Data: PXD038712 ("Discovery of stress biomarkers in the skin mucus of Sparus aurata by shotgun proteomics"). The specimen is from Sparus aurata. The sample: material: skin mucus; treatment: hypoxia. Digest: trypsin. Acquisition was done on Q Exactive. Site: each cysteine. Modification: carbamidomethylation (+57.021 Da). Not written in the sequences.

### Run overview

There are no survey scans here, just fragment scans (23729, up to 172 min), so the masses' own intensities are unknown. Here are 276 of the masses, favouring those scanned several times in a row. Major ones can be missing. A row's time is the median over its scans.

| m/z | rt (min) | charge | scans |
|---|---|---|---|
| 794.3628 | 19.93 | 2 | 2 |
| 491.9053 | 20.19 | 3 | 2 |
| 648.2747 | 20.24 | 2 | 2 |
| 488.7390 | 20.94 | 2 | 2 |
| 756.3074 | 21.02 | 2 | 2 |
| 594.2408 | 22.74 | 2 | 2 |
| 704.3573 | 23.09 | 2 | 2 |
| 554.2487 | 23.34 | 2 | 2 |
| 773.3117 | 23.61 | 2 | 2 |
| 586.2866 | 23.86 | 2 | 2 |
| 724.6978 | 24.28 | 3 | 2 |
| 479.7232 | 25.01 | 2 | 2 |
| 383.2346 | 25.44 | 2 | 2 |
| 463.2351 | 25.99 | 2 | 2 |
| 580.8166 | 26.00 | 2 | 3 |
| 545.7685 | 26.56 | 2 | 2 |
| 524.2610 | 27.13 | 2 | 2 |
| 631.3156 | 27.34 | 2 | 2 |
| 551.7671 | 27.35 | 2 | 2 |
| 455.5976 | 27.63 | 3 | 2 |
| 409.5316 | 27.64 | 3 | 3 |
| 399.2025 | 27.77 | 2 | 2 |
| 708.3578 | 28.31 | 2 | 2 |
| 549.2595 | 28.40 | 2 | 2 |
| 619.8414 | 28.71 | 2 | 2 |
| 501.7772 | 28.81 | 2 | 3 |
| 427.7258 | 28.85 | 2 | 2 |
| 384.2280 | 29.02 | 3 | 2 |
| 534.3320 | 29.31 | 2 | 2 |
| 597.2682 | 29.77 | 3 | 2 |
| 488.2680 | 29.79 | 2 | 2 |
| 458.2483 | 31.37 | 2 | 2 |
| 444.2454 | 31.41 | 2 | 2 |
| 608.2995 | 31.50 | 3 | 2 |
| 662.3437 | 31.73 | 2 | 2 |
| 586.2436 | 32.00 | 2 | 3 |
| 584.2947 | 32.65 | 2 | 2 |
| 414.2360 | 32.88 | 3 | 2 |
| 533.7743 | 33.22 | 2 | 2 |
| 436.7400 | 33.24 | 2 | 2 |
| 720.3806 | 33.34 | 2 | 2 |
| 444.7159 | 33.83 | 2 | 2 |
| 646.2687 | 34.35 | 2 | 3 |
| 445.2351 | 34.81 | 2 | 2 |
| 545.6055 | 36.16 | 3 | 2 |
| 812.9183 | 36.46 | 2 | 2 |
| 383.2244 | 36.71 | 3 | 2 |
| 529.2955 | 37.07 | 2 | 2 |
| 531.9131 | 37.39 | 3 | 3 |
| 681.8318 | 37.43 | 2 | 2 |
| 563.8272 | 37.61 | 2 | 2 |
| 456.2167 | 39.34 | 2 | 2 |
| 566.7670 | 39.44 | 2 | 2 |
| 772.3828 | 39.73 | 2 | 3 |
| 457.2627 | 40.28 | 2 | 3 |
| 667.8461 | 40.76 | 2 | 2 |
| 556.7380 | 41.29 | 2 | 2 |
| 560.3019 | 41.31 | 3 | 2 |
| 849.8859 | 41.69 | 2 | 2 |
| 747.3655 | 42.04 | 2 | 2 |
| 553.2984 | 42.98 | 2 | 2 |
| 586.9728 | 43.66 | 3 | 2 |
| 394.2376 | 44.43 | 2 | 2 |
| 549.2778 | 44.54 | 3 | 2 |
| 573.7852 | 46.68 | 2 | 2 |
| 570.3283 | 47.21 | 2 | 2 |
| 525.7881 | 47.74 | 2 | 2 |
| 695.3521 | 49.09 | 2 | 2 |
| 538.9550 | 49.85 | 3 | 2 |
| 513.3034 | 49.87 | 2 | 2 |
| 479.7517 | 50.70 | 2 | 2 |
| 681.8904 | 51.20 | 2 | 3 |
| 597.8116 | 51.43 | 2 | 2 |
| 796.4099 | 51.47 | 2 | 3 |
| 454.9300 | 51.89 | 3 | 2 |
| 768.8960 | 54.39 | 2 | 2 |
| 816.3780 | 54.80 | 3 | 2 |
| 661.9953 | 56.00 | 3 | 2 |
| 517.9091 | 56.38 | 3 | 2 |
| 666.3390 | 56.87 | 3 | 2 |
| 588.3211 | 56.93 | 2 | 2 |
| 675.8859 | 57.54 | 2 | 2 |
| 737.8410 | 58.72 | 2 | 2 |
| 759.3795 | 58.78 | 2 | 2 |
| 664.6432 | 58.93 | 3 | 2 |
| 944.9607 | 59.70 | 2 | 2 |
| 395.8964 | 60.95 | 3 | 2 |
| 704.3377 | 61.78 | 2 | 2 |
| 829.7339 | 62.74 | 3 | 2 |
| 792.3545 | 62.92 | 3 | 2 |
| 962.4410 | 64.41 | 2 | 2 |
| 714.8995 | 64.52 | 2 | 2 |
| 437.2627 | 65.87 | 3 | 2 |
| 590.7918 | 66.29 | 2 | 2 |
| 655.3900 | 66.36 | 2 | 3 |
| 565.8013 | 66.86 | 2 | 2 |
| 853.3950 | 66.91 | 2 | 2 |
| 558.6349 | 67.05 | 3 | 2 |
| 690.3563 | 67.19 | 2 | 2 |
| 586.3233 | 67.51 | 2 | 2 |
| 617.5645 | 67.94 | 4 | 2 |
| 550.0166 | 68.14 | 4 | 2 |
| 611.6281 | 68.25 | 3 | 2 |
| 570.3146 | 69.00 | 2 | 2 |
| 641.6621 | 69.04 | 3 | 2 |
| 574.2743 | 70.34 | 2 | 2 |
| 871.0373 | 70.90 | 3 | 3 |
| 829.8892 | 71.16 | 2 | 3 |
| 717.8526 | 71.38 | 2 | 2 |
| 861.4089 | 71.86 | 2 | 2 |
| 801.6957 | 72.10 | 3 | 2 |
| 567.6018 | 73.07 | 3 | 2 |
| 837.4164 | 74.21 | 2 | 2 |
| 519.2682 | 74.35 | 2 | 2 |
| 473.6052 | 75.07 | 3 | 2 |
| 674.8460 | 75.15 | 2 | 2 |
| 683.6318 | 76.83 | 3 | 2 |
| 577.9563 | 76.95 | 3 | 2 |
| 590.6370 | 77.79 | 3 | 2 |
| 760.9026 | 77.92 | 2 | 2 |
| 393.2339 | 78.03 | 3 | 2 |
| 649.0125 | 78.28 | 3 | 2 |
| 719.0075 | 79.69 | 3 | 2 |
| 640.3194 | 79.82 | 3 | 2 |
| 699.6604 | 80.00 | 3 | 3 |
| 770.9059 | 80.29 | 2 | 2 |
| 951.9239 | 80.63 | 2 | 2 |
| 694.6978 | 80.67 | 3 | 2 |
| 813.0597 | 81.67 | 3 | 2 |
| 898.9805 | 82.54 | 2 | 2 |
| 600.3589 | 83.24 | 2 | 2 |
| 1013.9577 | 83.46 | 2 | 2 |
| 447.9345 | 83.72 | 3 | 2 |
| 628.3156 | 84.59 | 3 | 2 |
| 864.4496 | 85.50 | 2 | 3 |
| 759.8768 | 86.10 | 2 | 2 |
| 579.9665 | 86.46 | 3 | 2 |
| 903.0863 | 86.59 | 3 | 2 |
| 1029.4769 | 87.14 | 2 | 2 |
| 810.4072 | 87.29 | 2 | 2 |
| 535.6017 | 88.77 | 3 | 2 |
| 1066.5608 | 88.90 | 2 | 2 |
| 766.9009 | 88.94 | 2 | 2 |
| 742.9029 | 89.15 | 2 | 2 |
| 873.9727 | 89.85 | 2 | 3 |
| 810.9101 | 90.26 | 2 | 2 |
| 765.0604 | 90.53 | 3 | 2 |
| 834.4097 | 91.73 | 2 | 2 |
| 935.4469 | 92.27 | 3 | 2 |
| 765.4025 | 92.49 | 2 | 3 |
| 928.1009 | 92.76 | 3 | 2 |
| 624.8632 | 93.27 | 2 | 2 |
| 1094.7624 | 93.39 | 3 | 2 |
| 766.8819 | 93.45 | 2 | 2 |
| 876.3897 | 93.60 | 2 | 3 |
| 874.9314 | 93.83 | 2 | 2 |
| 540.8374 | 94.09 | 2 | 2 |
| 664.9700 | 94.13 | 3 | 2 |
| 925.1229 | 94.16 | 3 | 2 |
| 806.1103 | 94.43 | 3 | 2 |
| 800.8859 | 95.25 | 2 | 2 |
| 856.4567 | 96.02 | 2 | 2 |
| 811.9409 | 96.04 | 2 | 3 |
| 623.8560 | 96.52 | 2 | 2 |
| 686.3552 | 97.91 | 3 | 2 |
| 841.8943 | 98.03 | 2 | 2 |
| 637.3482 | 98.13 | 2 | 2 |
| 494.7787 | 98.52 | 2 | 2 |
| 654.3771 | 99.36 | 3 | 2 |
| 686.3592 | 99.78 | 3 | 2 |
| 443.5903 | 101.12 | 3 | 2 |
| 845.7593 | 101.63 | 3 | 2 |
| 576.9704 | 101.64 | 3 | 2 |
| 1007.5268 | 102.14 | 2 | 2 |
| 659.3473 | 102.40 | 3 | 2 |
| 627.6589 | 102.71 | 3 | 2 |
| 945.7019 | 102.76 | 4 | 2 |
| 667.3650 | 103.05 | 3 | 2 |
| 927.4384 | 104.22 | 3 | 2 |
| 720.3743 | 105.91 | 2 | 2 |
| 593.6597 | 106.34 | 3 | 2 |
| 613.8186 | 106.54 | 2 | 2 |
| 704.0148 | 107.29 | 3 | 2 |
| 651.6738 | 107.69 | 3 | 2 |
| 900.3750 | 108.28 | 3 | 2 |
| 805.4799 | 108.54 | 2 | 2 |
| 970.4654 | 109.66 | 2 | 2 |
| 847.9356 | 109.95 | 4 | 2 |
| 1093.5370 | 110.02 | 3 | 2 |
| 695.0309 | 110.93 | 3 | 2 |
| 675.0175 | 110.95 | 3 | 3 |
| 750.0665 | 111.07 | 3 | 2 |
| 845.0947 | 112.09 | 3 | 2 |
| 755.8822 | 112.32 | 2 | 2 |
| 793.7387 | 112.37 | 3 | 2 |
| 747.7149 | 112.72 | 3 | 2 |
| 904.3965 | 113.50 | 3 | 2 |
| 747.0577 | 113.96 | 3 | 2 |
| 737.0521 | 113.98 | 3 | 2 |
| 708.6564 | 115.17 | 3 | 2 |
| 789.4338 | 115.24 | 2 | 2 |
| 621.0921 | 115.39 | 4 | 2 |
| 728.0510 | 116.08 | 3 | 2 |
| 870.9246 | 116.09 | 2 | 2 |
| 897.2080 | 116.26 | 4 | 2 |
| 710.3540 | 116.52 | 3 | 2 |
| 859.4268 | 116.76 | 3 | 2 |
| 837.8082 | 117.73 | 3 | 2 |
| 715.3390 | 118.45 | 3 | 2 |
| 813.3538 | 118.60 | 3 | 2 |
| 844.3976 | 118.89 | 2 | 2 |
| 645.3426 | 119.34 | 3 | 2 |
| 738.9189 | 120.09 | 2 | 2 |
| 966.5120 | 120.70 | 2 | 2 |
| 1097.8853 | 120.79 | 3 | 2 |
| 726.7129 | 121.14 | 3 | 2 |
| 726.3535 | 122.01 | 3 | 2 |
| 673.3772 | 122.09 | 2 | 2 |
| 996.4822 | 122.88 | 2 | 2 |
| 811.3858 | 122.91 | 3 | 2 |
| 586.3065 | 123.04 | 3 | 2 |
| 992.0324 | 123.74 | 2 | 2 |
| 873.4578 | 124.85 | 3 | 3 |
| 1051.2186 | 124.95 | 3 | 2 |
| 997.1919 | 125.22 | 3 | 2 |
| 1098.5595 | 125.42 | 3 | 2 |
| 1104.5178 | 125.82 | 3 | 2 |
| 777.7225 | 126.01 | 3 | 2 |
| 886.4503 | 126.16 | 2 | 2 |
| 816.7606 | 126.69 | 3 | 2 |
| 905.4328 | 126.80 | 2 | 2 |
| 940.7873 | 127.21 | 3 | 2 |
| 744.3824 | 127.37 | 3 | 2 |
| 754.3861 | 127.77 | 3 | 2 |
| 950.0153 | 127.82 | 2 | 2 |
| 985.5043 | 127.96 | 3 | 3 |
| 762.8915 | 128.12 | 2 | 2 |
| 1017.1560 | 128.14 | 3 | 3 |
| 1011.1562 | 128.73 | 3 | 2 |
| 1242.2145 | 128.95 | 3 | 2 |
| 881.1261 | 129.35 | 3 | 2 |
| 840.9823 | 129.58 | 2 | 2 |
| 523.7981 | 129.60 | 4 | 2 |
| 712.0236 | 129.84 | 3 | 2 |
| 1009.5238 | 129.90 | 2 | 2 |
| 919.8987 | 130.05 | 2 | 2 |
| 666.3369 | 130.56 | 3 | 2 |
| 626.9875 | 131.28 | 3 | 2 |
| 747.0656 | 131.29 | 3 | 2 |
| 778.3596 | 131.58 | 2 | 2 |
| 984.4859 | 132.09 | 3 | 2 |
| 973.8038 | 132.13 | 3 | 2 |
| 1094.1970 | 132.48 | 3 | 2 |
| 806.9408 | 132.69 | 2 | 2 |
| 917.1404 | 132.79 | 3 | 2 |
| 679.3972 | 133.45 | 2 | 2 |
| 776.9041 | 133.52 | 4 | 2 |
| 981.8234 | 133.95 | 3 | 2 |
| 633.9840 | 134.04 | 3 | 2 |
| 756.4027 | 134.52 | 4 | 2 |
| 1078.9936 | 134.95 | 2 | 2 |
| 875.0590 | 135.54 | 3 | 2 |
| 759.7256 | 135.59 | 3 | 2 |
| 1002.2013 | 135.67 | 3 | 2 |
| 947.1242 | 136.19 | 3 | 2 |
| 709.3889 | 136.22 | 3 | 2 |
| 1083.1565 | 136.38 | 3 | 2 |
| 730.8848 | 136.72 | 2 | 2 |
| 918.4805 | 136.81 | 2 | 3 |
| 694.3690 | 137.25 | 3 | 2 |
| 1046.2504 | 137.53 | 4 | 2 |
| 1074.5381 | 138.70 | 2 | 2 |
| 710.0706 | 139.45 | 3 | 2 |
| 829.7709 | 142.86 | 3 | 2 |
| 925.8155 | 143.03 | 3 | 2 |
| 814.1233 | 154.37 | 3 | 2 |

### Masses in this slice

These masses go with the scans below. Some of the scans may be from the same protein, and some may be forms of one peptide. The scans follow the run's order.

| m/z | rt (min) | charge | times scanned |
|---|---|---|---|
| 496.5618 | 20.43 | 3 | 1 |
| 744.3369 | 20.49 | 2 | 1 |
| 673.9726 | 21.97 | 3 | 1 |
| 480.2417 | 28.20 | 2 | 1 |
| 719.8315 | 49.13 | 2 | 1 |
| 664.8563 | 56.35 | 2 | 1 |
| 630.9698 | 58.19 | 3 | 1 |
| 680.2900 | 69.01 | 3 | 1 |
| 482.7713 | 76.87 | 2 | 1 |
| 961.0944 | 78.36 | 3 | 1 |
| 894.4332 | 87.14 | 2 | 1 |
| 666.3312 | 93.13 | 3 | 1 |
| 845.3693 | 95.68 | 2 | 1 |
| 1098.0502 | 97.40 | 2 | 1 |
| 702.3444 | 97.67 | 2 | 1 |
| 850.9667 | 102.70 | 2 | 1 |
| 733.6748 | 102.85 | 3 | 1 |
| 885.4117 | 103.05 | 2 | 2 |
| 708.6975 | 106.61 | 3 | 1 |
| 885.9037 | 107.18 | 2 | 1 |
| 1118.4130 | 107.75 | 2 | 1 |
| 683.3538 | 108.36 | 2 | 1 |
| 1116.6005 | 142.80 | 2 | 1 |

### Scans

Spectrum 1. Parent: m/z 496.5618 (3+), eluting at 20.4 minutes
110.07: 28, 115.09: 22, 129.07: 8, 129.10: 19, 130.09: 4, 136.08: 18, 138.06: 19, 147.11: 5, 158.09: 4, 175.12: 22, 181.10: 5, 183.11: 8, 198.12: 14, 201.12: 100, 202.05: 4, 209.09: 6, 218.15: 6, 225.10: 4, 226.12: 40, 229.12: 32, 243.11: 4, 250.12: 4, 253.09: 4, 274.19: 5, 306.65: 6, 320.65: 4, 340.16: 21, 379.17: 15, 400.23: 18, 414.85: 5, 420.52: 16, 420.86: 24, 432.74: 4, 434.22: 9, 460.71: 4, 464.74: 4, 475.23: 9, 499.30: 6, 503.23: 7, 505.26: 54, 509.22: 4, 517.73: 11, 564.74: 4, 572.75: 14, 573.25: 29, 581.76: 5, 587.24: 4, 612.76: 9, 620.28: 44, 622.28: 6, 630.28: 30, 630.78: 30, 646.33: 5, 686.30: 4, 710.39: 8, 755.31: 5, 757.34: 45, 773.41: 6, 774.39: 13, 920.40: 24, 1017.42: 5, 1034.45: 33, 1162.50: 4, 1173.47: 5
Interpreted peaks: 175.12 y1; 274.19 y2; 434.22 y3; 505.26 y4; 620.28 y5; 757.34 y6; 379.17 y6++; 920.40 y7; 460.71 y7++; 1034.45 y8; 517.73 y8++; 1162.50 y9; 581.76 y9++; 630.28 y10++; 420.52 y10+++; 229.12 b2; 158.09 y1-NH3; 1017.42 y8-NH3; 509.22 y8-NH3++; 572.75 y9-H2O++; 573.25 y9-NH3++; 201.12 a2; 198.12 int(PQ-CO); 225.10 int(HD-CO); 226.12 int(PQ); 243.11 int(QN); 253.09 int(HD); 340.16 int(PQN); 503.23 int(PQNY); 755.31 int(PQNYHD); 110.07 immonium H; 136.08 immonium Y; 420.86 y10+++ isotope; 630.78 y10++ isotope
Peptide: VEPQNYHDACVR (confidence 99%)
Source protein: VWFD domain-containing protein (A0A671WTC0)

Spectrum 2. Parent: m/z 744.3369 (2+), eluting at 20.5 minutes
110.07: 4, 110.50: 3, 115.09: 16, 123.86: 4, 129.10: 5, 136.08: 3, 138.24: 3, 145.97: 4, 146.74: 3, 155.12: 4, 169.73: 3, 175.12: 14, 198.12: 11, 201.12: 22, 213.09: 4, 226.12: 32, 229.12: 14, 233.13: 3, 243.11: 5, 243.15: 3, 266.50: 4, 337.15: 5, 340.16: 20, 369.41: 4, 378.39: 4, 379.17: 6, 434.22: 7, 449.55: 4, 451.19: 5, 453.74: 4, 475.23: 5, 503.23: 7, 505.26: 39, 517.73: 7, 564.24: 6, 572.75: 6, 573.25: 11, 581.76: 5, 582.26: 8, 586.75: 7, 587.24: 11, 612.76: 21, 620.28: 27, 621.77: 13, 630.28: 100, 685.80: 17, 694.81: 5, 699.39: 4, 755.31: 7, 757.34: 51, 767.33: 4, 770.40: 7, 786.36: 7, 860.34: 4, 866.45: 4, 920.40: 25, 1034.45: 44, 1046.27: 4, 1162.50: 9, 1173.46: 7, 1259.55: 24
The same neutral mass as scan 1, in a different charge state and at about the same time. Shared peaks include that scan's y6, y6++, y7, y8, y8++, y9, y9++ and y10++.
Interpreted peaks: 175.12 y1; 434.22 y3; 505.26 y4; 620.28 y5; 757.34 y6; 379.17 y6++; 920.40 y7; 1034.45 y8; 517.73 y8++; 1162.50 y9; 581.76 y9++; 1259.55 y10; 630.28 y10++; 694.81 y11++; 229.12 b2; 572.75 y9-H2O++; 573.25 y9-NH3++; 621.77 y10-NH3++; 685.80 y11-H2O++; 201.12 a2; 198.12 int(PQ-CO); 226.12 int(PQ); 243.11 int(QN); 340.16 int(PQN); 503.23 int(PQNY); 755.31 int(PQNYHD); 110.07 immonium H; 136.08 immonium Y
Peptide: VEPQNYHDACVR (confidence 99%)
Source protein: VWFD domain-containing protein (A0A671WTC0)

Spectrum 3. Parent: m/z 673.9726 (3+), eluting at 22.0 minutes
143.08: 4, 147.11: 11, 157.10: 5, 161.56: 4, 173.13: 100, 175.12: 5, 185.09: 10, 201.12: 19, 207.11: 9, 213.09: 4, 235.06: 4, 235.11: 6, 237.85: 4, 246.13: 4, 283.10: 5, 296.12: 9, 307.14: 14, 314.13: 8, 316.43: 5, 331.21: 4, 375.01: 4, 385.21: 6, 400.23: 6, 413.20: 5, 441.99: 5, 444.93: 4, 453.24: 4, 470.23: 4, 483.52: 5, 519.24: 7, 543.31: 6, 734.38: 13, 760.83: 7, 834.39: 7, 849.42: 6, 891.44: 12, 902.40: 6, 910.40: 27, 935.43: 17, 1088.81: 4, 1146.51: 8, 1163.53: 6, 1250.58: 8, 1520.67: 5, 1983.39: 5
Interpreted peaks: 147.11 y1; 307.14 y2; 734.38 y6; 849.42 y7; 1146.51 y9; 1520.67 y12; 760.83 y12++; 910.40 y15++; 201.12 b2; 173.13 a2
Peptide: TVNGQTCICHN[+0.9840]GKLECK (confidence 90%)
Source protein: VWFD domain-containing protein (A0A671WTC0)

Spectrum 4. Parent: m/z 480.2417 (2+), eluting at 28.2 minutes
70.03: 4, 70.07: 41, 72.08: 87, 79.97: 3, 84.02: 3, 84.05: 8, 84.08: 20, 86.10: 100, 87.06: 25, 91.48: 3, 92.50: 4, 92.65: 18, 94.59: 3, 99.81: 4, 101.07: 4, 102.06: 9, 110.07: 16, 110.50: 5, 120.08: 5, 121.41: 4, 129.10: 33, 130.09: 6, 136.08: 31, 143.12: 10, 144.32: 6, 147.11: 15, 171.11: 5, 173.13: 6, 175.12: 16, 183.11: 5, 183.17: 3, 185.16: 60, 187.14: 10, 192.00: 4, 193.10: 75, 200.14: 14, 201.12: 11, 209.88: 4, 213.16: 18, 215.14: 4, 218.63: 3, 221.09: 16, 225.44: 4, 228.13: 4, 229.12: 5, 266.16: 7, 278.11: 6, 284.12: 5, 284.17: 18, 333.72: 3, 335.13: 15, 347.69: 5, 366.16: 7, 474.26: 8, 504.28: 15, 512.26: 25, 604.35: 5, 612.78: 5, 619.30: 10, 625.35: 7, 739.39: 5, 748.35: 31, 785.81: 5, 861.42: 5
Interpreted peaks: 147.11 y1; 284.17 y2; 512.26 y4; 625.35 y5; 739.39 y6; 221.09 b2; 335.13 b3; 129.10 y1-H2O; 130.09 y1-NH3; 266.16 y2-H2O; 193.10 a2; 200.14 int(NL-CO); 228.13 int(NL); 278.11 int(YN); 366.16 int(PMH); 70.07 immonium P; 84.08 immonium K-NH3; 86.10 immonium L/I; 87.06 immonium N; 110.07 immonium H; 136.08 immonium Y
Peptide: GYNLPMHK (confidence 99%)
Source protein: Ribosomal protein L4 (RPL4, A0A671VF19)

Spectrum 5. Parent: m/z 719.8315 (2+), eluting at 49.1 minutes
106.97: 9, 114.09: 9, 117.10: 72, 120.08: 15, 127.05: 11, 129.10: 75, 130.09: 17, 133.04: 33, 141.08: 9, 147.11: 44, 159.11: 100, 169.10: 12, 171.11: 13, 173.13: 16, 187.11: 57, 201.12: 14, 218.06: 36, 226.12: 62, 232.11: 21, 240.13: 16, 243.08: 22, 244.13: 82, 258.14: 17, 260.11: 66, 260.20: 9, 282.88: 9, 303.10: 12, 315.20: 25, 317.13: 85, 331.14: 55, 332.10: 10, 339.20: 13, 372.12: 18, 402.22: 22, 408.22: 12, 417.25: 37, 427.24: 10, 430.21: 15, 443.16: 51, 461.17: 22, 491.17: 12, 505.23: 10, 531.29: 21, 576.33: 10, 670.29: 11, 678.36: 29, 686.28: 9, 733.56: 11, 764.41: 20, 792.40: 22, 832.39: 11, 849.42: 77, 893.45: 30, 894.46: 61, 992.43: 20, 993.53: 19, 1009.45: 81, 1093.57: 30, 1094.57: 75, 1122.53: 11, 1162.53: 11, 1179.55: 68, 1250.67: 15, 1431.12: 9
Interpreted peaks: 147.11 y1; 417.25 y4; 531.29 y5; 678.36 y6; 792.40 y7; 849.42 y8; 1009.45 y9; 505.23 y9++; 1122.53 y10; 1179.55 y11; 670.29 y12++; 260.11 b2; 317.13 b3; 430.21 b4; 129.10 y1-H2O; 130.09 y1-NH3; 832.39 y8-NH3; 992.43 y9-NH3; 1162.53 y11-NH3; 232.11 a2; 402.22 a4; 331.14 int(CGL); 332.10 int(CGN); 491.17 int(CGLC); 120.08 immonium F; 133.04 immonium C(cam)
Peptide: VCGLCGNFNGNVK (confidence 99%)
Source protein: VWFD domain-containing protein (A0A671WTC0)

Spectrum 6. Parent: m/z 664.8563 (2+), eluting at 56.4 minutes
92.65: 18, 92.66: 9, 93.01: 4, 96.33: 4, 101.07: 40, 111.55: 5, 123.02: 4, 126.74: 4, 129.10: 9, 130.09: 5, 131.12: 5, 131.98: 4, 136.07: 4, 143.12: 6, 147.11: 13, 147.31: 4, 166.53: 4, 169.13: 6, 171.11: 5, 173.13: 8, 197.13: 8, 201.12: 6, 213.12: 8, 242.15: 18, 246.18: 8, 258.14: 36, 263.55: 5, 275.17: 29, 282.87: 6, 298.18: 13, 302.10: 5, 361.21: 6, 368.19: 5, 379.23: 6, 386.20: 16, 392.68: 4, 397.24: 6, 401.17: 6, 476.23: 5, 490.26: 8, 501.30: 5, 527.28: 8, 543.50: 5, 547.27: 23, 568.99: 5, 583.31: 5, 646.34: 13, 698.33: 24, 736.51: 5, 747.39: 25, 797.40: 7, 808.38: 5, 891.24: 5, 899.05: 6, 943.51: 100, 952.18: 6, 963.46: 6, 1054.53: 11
Interpreted peaks: 147.11 y1; 246.18 y2; 361.21 y3; 476.23 y4; 547.27 y5; 646.34 y6; 747.39 y7; 943.51 y9; 258.14 b3; 386.20 b4; 129.10 y1-H2O; 130.09 y1-NH3; 1054.53 y10-NH3; 527.28 y10-H2O++; 368.19 b4-H2O; 143.12 int(GL-CO); 169.13 int(PV-CO); 171.11 int(GL); 173.13 int(VT-CO); 197.13 int(PV); 201.12 int(VT); 242.15 int(LQ); 298.18 int(PVT); 302.10 int(ADD); 397.24 int(PVTV); 401.17 int(VADD); 583.31 int(PVTVAD); 101.07 immonium Q
Peptide: SGLQPVTVADDVK (confidence 99%)
Source protein: Regulator of chromosome condensation 2 (RCC2, A0A671VEK8)

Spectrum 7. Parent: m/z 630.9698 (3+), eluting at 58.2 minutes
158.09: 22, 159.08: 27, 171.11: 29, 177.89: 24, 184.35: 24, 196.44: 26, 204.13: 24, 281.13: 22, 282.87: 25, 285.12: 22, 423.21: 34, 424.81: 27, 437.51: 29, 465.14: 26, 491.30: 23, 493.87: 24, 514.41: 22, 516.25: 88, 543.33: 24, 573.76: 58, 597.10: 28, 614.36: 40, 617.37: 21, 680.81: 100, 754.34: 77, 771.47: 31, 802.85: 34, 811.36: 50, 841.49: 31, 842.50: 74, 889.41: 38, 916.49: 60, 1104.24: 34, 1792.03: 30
Interpreted peaks: 423.21 y8++; 516.25 y10++; 573.76 y11++; 680.81 y13++; 754.34 y14++; 811.36 y15++; 889.41 y17++; 171.11 b2; 158.09 y1-NH3; 802.85 y15-NH3++
Peptide: LGVNFVDDGEDRSSPAGR (confidence 90%)
Source protein: RNA binding motif protein 45 (RBM45, A0A671VN92)

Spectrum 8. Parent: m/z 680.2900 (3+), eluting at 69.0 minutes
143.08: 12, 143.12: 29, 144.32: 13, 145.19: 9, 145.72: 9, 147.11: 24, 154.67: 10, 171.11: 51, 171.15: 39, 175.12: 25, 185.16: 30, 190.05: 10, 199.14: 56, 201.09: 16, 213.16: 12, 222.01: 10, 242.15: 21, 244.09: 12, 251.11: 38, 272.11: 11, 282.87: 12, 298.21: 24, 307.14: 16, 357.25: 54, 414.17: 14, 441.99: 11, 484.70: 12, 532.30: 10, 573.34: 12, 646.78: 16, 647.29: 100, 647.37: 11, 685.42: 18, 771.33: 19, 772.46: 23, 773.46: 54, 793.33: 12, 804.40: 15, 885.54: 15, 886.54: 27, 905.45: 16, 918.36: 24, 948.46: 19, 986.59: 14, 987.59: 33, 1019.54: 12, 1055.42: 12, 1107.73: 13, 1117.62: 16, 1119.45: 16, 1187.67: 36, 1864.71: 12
Interpreted peaks: 147.11 y1; 307.14 y2; 918.36 y7; 1055.42 y8; 251.11 b2; 414.17 b3; 771.33 b6; 793.33 b13++
Peptide: [+42.0106]-AHYEEVNVHGYDEFCK (confidence 90%)
Source protein: Thioredoxin domain-containing protein 17 (TXNDC17, A0A671TLT8)
Further peaks fit a co-eluting peptide: VAAETLSLSQPLK (2+, m/z 678.89): 171.11 b2; 242.15 b3; 357.25 y3; 685.42 y6; 772.46 y7; 885.54 y8; 986.59 y9

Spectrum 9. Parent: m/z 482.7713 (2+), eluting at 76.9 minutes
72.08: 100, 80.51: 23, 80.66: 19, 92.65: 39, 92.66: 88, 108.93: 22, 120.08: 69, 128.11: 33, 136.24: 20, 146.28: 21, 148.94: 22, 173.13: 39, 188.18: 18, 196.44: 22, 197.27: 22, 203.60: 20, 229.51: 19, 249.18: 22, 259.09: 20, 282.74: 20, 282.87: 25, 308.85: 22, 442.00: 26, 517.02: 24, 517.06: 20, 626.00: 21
Interpreted peaks: none
Peptide: no peptide assigned

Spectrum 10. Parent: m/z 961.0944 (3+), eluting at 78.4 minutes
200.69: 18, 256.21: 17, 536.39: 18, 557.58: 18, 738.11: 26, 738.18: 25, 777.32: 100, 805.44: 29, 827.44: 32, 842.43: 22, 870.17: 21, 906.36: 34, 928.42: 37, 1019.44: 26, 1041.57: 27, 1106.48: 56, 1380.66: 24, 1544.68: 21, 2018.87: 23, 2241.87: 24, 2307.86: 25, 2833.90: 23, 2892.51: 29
Interpreted peaks: 777.32 y6; 906.36 y7; 1019.44 y8; 1106.48 y9
Peptide: AGSVSCEASLN[+0.9840]GQSPVTQSLEPERCSE via the M+1 peak (confidence 50%); alternatively other (confidence 50%)
Source protein: Ig-like domain-containing protein (A0A671Z3X6), if the peptide is right

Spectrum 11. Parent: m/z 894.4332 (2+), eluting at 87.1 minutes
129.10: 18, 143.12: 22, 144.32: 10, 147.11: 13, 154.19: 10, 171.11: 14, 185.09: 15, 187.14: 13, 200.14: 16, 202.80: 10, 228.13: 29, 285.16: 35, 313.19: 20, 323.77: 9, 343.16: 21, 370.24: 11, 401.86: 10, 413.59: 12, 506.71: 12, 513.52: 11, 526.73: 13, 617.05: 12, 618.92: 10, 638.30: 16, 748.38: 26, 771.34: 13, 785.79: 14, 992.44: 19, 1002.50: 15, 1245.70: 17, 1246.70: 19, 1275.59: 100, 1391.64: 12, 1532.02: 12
Interpreted peaks: 748.38 y6; 992.44 y8; 1275.59 y11; 638.30 y11++; 171.11 b2; 285.16 b3; 143.12 a2; 343.16 int(NLD)
Peptide: GLNLDPSVEDCIATQR (confidence 90%)
Source protein: Hexokinase-2 (hk2, A0A671Y8X4)

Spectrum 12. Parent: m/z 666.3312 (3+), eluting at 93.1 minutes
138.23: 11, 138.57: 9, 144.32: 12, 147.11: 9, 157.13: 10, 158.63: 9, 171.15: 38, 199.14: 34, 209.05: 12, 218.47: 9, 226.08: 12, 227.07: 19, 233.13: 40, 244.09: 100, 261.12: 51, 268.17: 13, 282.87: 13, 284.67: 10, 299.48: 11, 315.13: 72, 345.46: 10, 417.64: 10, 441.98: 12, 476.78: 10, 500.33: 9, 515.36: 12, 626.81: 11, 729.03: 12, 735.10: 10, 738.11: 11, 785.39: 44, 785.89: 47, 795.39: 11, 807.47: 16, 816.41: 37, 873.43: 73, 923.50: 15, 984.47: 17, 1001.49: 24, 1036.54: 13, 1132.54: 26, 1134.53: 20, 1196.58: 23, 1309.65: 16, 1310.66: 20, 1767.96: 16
Interpreted peaks: 147.11 y1; 515.36 y4; 807.47 y6; 1036.54 y8; 1196.58 y9; 1309.65 y10; 785.39 y12++; 244.09 b2; 315.13 b3; 226.08 b2-H2O; 227.07 b2-NH3; 785.89 y12++ isotope; 1310.66 y10 isotope
Peptide: DQAIPYICNDYEIRVK (confidence 99%)
Source protein: VWFD domain-containing protein (A0A671WTC0)
Further peaks fit a co-eluting peptide: VVMQGPGPWGFR (2+, m/z 665.84): 199.14 b2; 816.41 y7; 873.43 y8; 1001.49 y9; 1132.54 y10

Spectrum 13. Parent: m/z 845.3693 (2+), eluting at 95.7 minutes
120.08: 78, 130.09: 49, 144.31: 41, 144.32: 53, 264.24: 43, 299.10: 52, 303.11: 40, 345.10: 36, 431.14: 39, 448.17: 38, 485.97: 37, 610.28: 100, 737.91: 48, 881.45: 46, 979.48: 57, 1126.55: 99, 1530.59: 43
Interpreted peaks: 610.28 y5; 979.48 y8; 1126.55 y9; 130.09 y1-NH3; 120.08 immonium F
Peptide: GCQSMFQQINDSFK (confidence 60%); alternatively other (confidence 40%)
Source protein: Enhancer of mRNA-decapping protein 4 (EDC4, A0A671V9L7), if the peptide is right

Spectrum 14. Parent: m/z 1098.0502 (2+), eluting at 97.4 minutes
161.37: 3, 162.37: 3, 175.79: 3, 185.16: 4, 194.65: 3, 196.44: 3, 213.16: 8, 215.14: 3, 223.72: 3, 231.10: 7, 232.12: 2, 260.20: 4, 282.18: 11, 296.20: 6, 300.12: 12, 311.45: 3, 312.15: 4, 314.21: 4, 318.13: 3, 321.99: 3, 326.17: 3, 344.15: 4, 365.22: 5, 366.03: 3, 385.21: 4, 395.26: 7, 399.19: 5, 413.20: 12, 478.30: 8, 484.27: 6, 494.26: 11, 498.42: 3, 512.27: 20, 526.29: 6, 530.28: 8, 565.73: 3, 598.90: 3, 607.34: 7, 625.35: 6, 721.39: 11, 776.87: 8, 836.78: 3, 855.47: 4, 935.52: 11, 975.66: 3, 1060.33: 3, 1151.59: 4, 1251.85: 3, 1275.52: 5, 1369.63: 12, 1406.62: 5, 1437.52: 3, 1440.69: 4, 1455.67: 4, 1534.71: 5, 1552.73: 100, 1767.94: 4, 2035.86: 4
Interpreted peaks: 260.20 y2; 721.39 y6; 935.52 y8; 1151.59 y10; 1455.67 y13; 1552.73 y14; 776.87 y14++; 213.16 b2; 314.21 b3; 530.28 b5; 1534.71 y14-H2O; 296.20 b3-H2O; 512.27 b5-H2O; 625.35 b6-H2O; 185.16 a2; 215.14 int(LT); 231.10 int(TE); 300.12 int(TES-H2O); 318.13 int(TES)
Peptide: VLTESIPCGSTDTICSTIIK (confidence 90%)
Source protein: VWFD domain-containing protein (A0A671WTC0)

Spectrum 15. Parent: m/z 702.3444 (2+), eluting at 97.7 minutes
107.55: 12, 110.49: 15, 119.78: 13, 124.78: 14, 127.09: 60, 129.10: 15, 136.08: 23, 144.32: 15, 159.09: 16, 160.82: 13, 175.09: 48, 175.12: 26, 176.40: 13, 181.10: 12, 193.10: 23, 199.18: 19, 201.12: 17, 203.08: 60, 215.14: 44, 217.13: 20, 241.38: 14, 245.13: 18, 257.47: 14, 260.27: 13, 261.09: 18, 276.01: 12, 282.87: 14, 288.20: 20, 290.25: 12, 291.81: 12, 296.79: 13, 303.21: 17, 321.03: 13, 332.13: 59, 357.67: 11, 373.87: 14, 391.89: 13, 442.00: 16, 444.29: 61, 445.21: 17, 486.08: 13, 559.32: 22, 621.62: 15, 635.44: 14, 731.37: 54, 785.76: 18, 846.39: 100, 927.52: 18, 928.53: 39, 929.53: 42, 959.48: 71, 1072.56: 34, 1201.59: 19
Interpreted peaks: 175.12 y1; 288.20 y2; 444.29 y4; 559.32 y5; 731.37 y7; 846.39 y8; 959.48 y9; 1072.56 y10; 203.08 b2; 332.13 b3; 445.21 b4; 175.09 a2; 261.09 int(ME)
Peptide: AMELLDGDDGVLR (confidence 99%)
Source protein: Copine-3 (CPNE1, A0A671YCU1)

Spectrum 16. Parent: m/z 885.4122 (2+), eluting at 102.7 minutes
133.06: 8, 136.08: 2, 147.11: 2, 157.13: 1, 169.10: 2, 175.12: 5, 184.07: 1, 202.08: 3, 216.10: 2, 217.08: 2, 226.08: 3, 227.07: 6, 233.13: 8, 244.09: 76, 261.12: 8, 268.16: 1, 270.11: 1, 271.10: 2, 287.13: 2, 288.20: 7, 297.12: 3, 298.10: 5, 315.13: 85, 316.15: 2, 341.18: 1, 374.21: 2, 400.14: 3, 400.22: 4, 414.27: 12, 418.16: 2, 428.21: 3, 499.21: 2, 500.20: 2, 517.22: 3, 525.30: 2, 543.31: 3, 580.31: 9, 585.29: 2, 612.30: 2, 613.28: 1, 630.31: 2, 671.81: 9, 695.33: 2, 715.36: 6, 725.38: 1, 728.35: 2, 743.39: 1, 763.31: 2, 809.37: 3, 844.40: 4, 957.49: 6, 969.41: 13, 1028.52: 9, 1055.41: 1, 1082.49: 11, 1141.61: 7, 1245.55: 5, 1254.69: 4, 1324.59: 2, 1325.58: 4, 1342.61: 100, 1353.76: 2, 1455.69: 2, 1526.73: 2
Relative to scan 12, this peptide measures about 227.16 Da lighter. Shared peaks include scan 12's b2 and b3. Shifted by that mass: scan 12's y4 to 288.20 (y2 here), y6 to 580.31 (y4 here), y8 to 809.37 (y6 here), y9 to 969.41 (y7 here), y10 to 1082.49 (y8 here).
Interpreted peaks: 175.12 y1; 288.20 y2; 580.31 y4; 695.33 y5; 809.37 y6; 969.41 y7; 1082.49 y8; 1245.55 y9; 1342.61 y10; 671.81 y10++; 1455.69 y11; 728.35 y11++; 1526.73 y12; 244.09 b2; 315.13 b3; 428.21 b4; 400.22 y3-NH3; 1324.59 y10-H2O; 1325.58 y10-NH3; 226.08 b2-H2O; 227.07 b2-NH3; 297.12 b3-H2O; 298.10 b3-NH3; 216.10 a2; 287.13 a3; 233.13 int(PY-CO); 261.12 int(PY); 374.21 int(IPY); 763.31 int(PYICND); 136.08 immonium Y
Peptide: DQAIPYICNDYEIR (confidence 99%)
Source protein: VWFD domain-containing protein (A0A671WTC0)
Further peaks fit a co-eluting peptide: SNSEVLLALEGDEPAVK (2+, m/z 885.96): 147.11 y1; 202.08 b2; 414.27 y4; 418.16 b4; 517.22 b5; 543.31 y5; 630.31 b6; 715.36 y7; 743.39 b7; 844.40 y8; 957.49 y9; 1028.52 y10; 1141.61 y11; 1254.69 y12; 1353.76 y13

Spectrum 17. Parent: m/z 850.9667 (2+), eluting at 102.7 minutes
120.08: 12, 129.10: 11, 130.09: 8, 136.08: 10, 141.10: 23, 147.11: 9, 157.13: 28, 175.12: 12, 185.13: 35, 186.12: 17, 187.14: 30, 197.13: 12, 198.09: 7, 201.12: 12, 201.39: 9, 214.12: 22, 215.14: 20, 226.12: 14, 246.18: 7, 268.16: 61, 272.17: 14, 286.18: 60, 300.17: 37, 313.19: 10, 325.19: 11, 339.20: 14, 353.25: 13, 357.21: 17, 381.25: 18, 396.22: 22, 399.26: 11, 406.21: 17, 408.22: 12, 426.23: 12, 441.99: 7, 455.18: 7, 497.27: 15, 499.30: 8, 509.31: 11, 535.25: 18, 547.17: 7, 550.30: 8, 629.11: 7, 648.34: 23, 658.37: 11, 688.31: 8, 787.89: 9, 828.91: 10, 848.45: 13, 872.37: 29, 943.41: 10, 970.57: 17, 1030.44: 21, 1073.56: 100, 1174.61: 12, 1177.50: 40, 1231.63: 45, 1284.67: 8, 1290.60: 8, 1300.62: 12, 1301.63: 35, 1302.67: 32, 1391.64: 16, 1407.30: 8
Interpreted peaks: 147.11 y1; 246.18 y2; 406.21 y3; 535.25 y4; 648.34 y5; 848.45 y7; 1073.56 y9; 1174.61 y10; 1231.63 y11; 1302.67 y12; 185.13 b2; 286.18 b3; 399.26 b4; 129.10 y1-H2O; 130.09 y1-NH3; 1284.67 y12-H2O; 268.16 b3-H2O; 381.25 b4-H2O; 509.31 b6-H2O; 157.13 a2; 187.14 int(IT-CO); 197.13 int(IT-H2O); 201.12 int(SI); 215.14 int(IT); 226.12 int(PQ); 426.23 int(PQSI)
Peptide: AITIAGTPQSIIECVK (confidence 99%)
Source protein: Poly(rC) binding protein 2 (PCBP2, A0A671YCW4)

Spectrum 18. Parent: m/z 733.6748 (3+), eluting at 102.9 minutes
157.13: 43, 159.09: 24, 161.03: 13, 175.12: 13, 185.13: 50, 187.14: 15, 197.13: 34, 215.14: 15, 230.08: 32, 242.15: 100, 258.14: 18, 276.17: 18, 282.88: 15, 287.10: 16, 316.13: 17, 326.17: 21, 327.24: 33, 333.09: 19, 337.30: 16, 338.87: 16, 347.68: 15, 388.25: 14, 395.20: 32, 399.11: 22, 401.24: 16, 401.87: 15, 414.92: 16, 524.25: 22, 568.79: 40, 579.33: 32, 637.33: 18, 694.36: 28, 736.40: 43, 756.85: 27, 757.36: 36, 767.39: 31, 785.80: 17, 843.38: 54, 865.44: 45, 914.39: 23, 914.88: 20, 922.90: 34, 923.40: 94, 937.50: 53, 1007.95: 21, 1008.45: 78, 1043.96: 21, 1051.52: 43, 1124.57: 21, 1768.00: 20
Interpreted peaks: 175.12 y1; 276.17 y2; 579.33 y4; 694.36 y5; 347.68 y5++; 568.79 y9++; 756.85 y12++; 922.90 y15++; 1007.95 y17++; 185.13 b2; 242.15 b3; 914.39 y15-NH3++; 157.13 a2; 333.09 int(CGD); 757.36 y12++ isotope
Peptide: LAGLCGDFNDVEVDDFRTR (confidence 99%)
Source protein: VWFD domain-containing protein (A0A671WTC0)

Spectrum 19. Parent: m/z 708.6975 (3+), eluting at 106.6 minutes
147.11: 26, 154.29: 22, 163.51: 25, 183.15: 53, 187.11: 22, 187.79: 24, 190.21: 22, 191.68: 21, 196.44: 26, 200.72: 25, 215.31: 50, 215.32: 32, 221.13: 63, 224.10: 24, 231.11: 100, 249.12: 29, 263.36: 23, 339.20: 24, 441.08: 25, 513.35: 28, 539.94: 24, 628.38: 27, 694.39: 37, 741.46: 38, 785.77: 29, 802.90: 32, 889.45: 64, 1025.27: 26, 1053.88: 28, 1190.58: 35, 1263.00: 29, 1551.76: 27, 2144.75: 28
Interpreted peaks: 147.11 y1; 513.35 y4; 628.38 y5; 741.46 y6; 1190.58 y10; 249.12 b2; 231.11 b2-H2O; 221.13 a2; 339.20 int(PLQ)
Peptide: FTVPLQTFCSSDLDRPLK (confidence 90%)
Source protein: Copine-3 (CPNE1, A0A671YCU1)

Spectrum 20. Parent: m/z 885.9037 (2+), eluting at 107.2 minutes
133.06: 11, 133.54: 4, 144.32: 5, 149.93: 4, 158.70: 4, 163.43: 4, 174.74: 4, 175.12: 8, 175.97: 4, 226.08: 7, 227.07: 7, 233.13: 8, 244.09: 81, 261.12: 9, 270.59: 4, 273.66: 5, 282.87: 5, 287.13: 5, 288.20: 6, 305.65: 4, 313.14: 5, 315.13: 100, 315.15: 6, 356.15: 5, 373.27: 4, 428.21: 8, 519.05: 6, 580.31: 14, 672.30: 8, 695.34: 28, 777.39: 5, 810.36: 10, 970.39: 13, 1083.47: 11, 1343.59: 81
Compared with scan 16, the neutral mass is about 0.98 Da heavier. Shared peaks include that scan's b2, b3, b4, y1, y2, y4 and y5. Shifted by that mass, divided by the ion's charge: scan 16's y6 to 810.36, y7 to 970.39, y8 to 1083.47, y10 to 1343.59, y10++ to 672.30.
Interpreted peaks: 175.12 y1; 288.20 y2; 580.31 y4; 695.34 y5; 810.36 y6; 970.39 y7; 1083.47 y8; 1343.59 y10; 672.30 y10++; 244.09 b2; 315.13 b3; 428.21 b4; 226.08 b2-H2O; 227.07 b2-NH3; 287.13 a3; 233.13 int(PY-CO); 261.12 int(PY)
Peptide: DQAIPYICN[+0.9840]DYEIR (confidence 99%)
Source protein: VWFD domain-containing protein (A0A671WTC0)

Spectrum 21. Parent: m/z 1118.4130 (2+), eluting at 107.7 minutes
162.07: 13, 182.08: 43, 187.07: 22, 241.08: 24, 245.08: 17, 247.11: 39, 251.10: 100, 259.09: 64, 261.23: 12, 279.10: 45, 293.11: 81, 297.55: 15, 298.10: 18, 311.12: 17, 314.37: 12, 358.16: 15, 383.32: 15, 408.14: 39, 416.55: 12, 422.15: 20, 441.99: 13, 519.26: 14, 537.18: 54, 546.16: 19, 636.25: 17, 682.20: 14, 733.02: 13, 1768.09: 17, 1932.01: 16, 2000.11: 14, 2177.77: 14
Interpreted peaks: 182.08 y1; 311.12 y2; 279.10 b2; 408.14 b3; 537.18 b4; 636.25 b5; 293.11 y2-H2O; 422.15 y3-H2O; 251.10 a2; 187.07 int(AD); 241.08 int(EE-H2O); 245.08 int(DE); 259.09 int(EE); 358.16 int(EEV)
Peptide: DYEEVGADSLGDEDDEGEEY (confidence 90%)
Source protein: a variant or close relative of Tubulin alpha 4b (LOC115585223, A0A671UXR6)

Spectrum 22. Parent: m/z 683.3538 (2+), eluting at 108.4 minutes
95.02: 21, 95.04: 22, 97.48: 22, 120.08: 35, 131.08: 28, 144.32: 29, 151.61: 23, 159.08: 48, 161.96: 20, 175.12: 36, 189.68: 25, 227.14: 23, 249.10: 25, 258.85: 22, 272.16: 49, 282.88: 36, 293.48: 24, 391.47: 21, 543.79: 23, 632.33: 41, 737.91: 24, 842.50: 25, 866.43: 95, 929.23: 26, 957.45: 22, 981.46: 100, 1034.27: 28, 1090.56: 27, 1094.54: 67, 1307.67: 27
Interpreted peaks: 175.12 y1; 632.33 y5; 866.43 y7; 981.46 y8; 1094.54 y9; 159.08 b2; 272.16 b3; 131.08 a2; 120.08 immonium F
Peptide: SALLDSFTNLER (confidence 99%)
Source protein: Abl-interactor 2b (ABI2, A0A671Y3C0)

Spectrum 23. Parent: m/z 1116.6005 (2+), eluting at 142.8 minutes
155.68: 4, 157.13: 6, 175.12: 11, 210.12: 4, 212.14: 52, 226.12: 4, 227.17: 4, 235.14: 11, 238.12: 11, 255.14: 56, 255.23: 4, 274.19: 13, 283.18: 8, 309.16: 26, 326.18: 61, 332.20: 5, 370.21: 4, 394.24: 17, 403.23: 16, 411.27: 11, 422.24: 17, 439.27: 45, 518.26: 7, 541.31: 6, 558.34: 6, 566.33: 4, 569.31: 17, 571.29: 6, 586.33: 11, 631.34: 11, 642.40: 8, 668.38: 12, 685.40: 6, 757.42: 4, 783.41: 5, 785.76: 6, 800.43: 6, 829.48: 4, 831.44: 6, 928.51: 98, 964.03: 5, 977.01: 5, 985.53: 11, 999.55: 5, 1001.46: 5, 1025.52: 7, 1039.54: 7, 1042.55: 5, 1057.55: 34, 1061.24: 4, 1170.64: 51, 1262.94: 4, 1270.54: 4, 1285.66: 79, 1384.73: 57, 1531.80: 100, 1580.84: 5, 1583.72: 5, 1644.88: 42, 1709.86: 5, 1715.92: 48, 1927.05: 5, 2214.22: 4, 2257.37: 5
Interpreted peaks: 175.12 y1; 274.19 y2; 403.23 y3; 518.26 y4; 631.34 y5; 928.51 y8; 1057.55 y9; 1170.64 y10; 1285.66 y11; 1384.73 y12; 1531.80 y13; 1644.88 y14; 1715.92 y15; 1039.54 y9-H2O; 235.14 a2; 332.20 a3
Peptide: YVPRAIFVDLEPTVIDEVR via the M+1 peak (confidence 90%)
Source protein: a variant or close relative of Tubulin alpha 4b (LOC115585223, A0A671UXR6)

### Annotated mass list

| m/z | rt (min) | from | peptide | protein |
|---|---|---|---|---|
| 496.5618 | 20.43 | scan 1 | VEPQNYHDACVR | VWFD domain-containing protein (A0A671WTC0) |
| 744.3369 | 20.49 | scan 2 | VEPQNYHDACVR | VWFD domain-containing protein (A0A671WTC0) |
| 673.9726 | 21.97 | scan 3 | TVNGQTCICHN[+0.9840]GKLECK | VWFD domain-containing protein (A0A671WTC0) |
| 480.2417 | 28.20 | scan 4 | GYNLPMHK | RPL4 |
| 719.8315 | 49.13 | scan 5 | VCGLCGNFNGNVK | VWFD domain-containing protein (A0A671WTC0) |
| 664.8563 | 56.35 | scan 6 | SGLQPVTVADDVK | RCC2 |
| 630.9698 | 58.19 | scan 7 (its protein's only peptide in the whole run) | LGVNFVDDGEDRSSPAGR | RBM45 (rests on one peptide) |
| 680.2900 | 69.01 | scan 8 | [+42.0106]-AHYEEVNVHGYDEFCK | TXNDC17 |
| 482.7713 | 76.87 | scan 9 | unknown | - |
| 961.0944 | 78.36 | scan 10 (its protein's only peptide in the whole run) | AGSVSCEASLN[+0.9840]GQSPVTQSLEPERCSE via the M+1 peak (uncertain) | Ig-like domain-containing protein (A0A671Z3X6), if the peptide is right (rests on one peptide) |
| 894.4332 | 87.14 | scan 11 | GLNLDPSVEDCIATQR | hk2 |
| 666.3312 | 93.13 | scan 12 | DQAIPYICNDYEIRVK | VWFD domain-containing protein (A0A671WTC0) |
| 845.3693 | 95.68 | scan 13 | GCQSMFQQINDSFK (uncertain) | EDC4, if the peptide is right |
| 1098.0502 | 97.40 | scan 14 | VLTESIPCGSTDTICSTIIK | VWFD domain-containing protein (A0A671WTC0) |
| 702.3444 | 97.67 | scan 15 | AMELLDGDDGVLR | CPNE1 |
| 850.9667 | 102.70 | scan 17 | AITIAGTPQSIIECVK | PCBP2 |
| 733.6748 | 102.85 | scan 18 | LAGLCGDFNDVEVDDFRTR | VWFD domain-containing protein (A0A671WTC0) |
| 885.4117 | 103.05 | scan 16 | DQAIPYICNDYEIR | VWFD domain-containing protein (A0A671WTC0) |
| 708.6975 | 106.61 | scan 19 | FTVPLQTFCSSDLDRPLK | CPNE1 |
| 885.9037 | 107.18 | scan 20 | DQAIPYICN[+0.9840]DYEIR | VWFD domain-containing protein (A0A671WTC0) |
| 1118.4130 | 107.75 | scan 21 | DYEEVGADSLGDEDDEGEEY | a variant or close relative of Tubulin alpha 4b (A0A671UXR6) |
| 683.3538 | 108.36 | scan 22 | SALLDSFTNLER | ABI2 |
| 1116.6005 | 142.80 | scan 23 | YVPRAIFVDLEPTVIDEVR via the M+1 peak | a variant or close relative of Tubulin alpha 4b (A0A671UXR6) |

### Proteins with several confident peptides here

- Scans 1, 2, 3, 5, 12, 14, 16, 18 and 20: 7 peptides of VWFD domain-containing protein (A0A671WTC0). These scans cover residues 489-507, 699-715, 865-884, 951-963, 1029-1040 and 1303-1318 of its 1322 residues.
- Scans 15 and 19: 2 peptides of Copine-3 (CPNE1, A0A671YCU1). These scans cover residues 193-210 and 458-470 of its 530 residues.
- Scans 21 and 23: 2 peptides of Tubulin alpha 4b (LOC115585223, A0A671UXR6) or of its close relatives.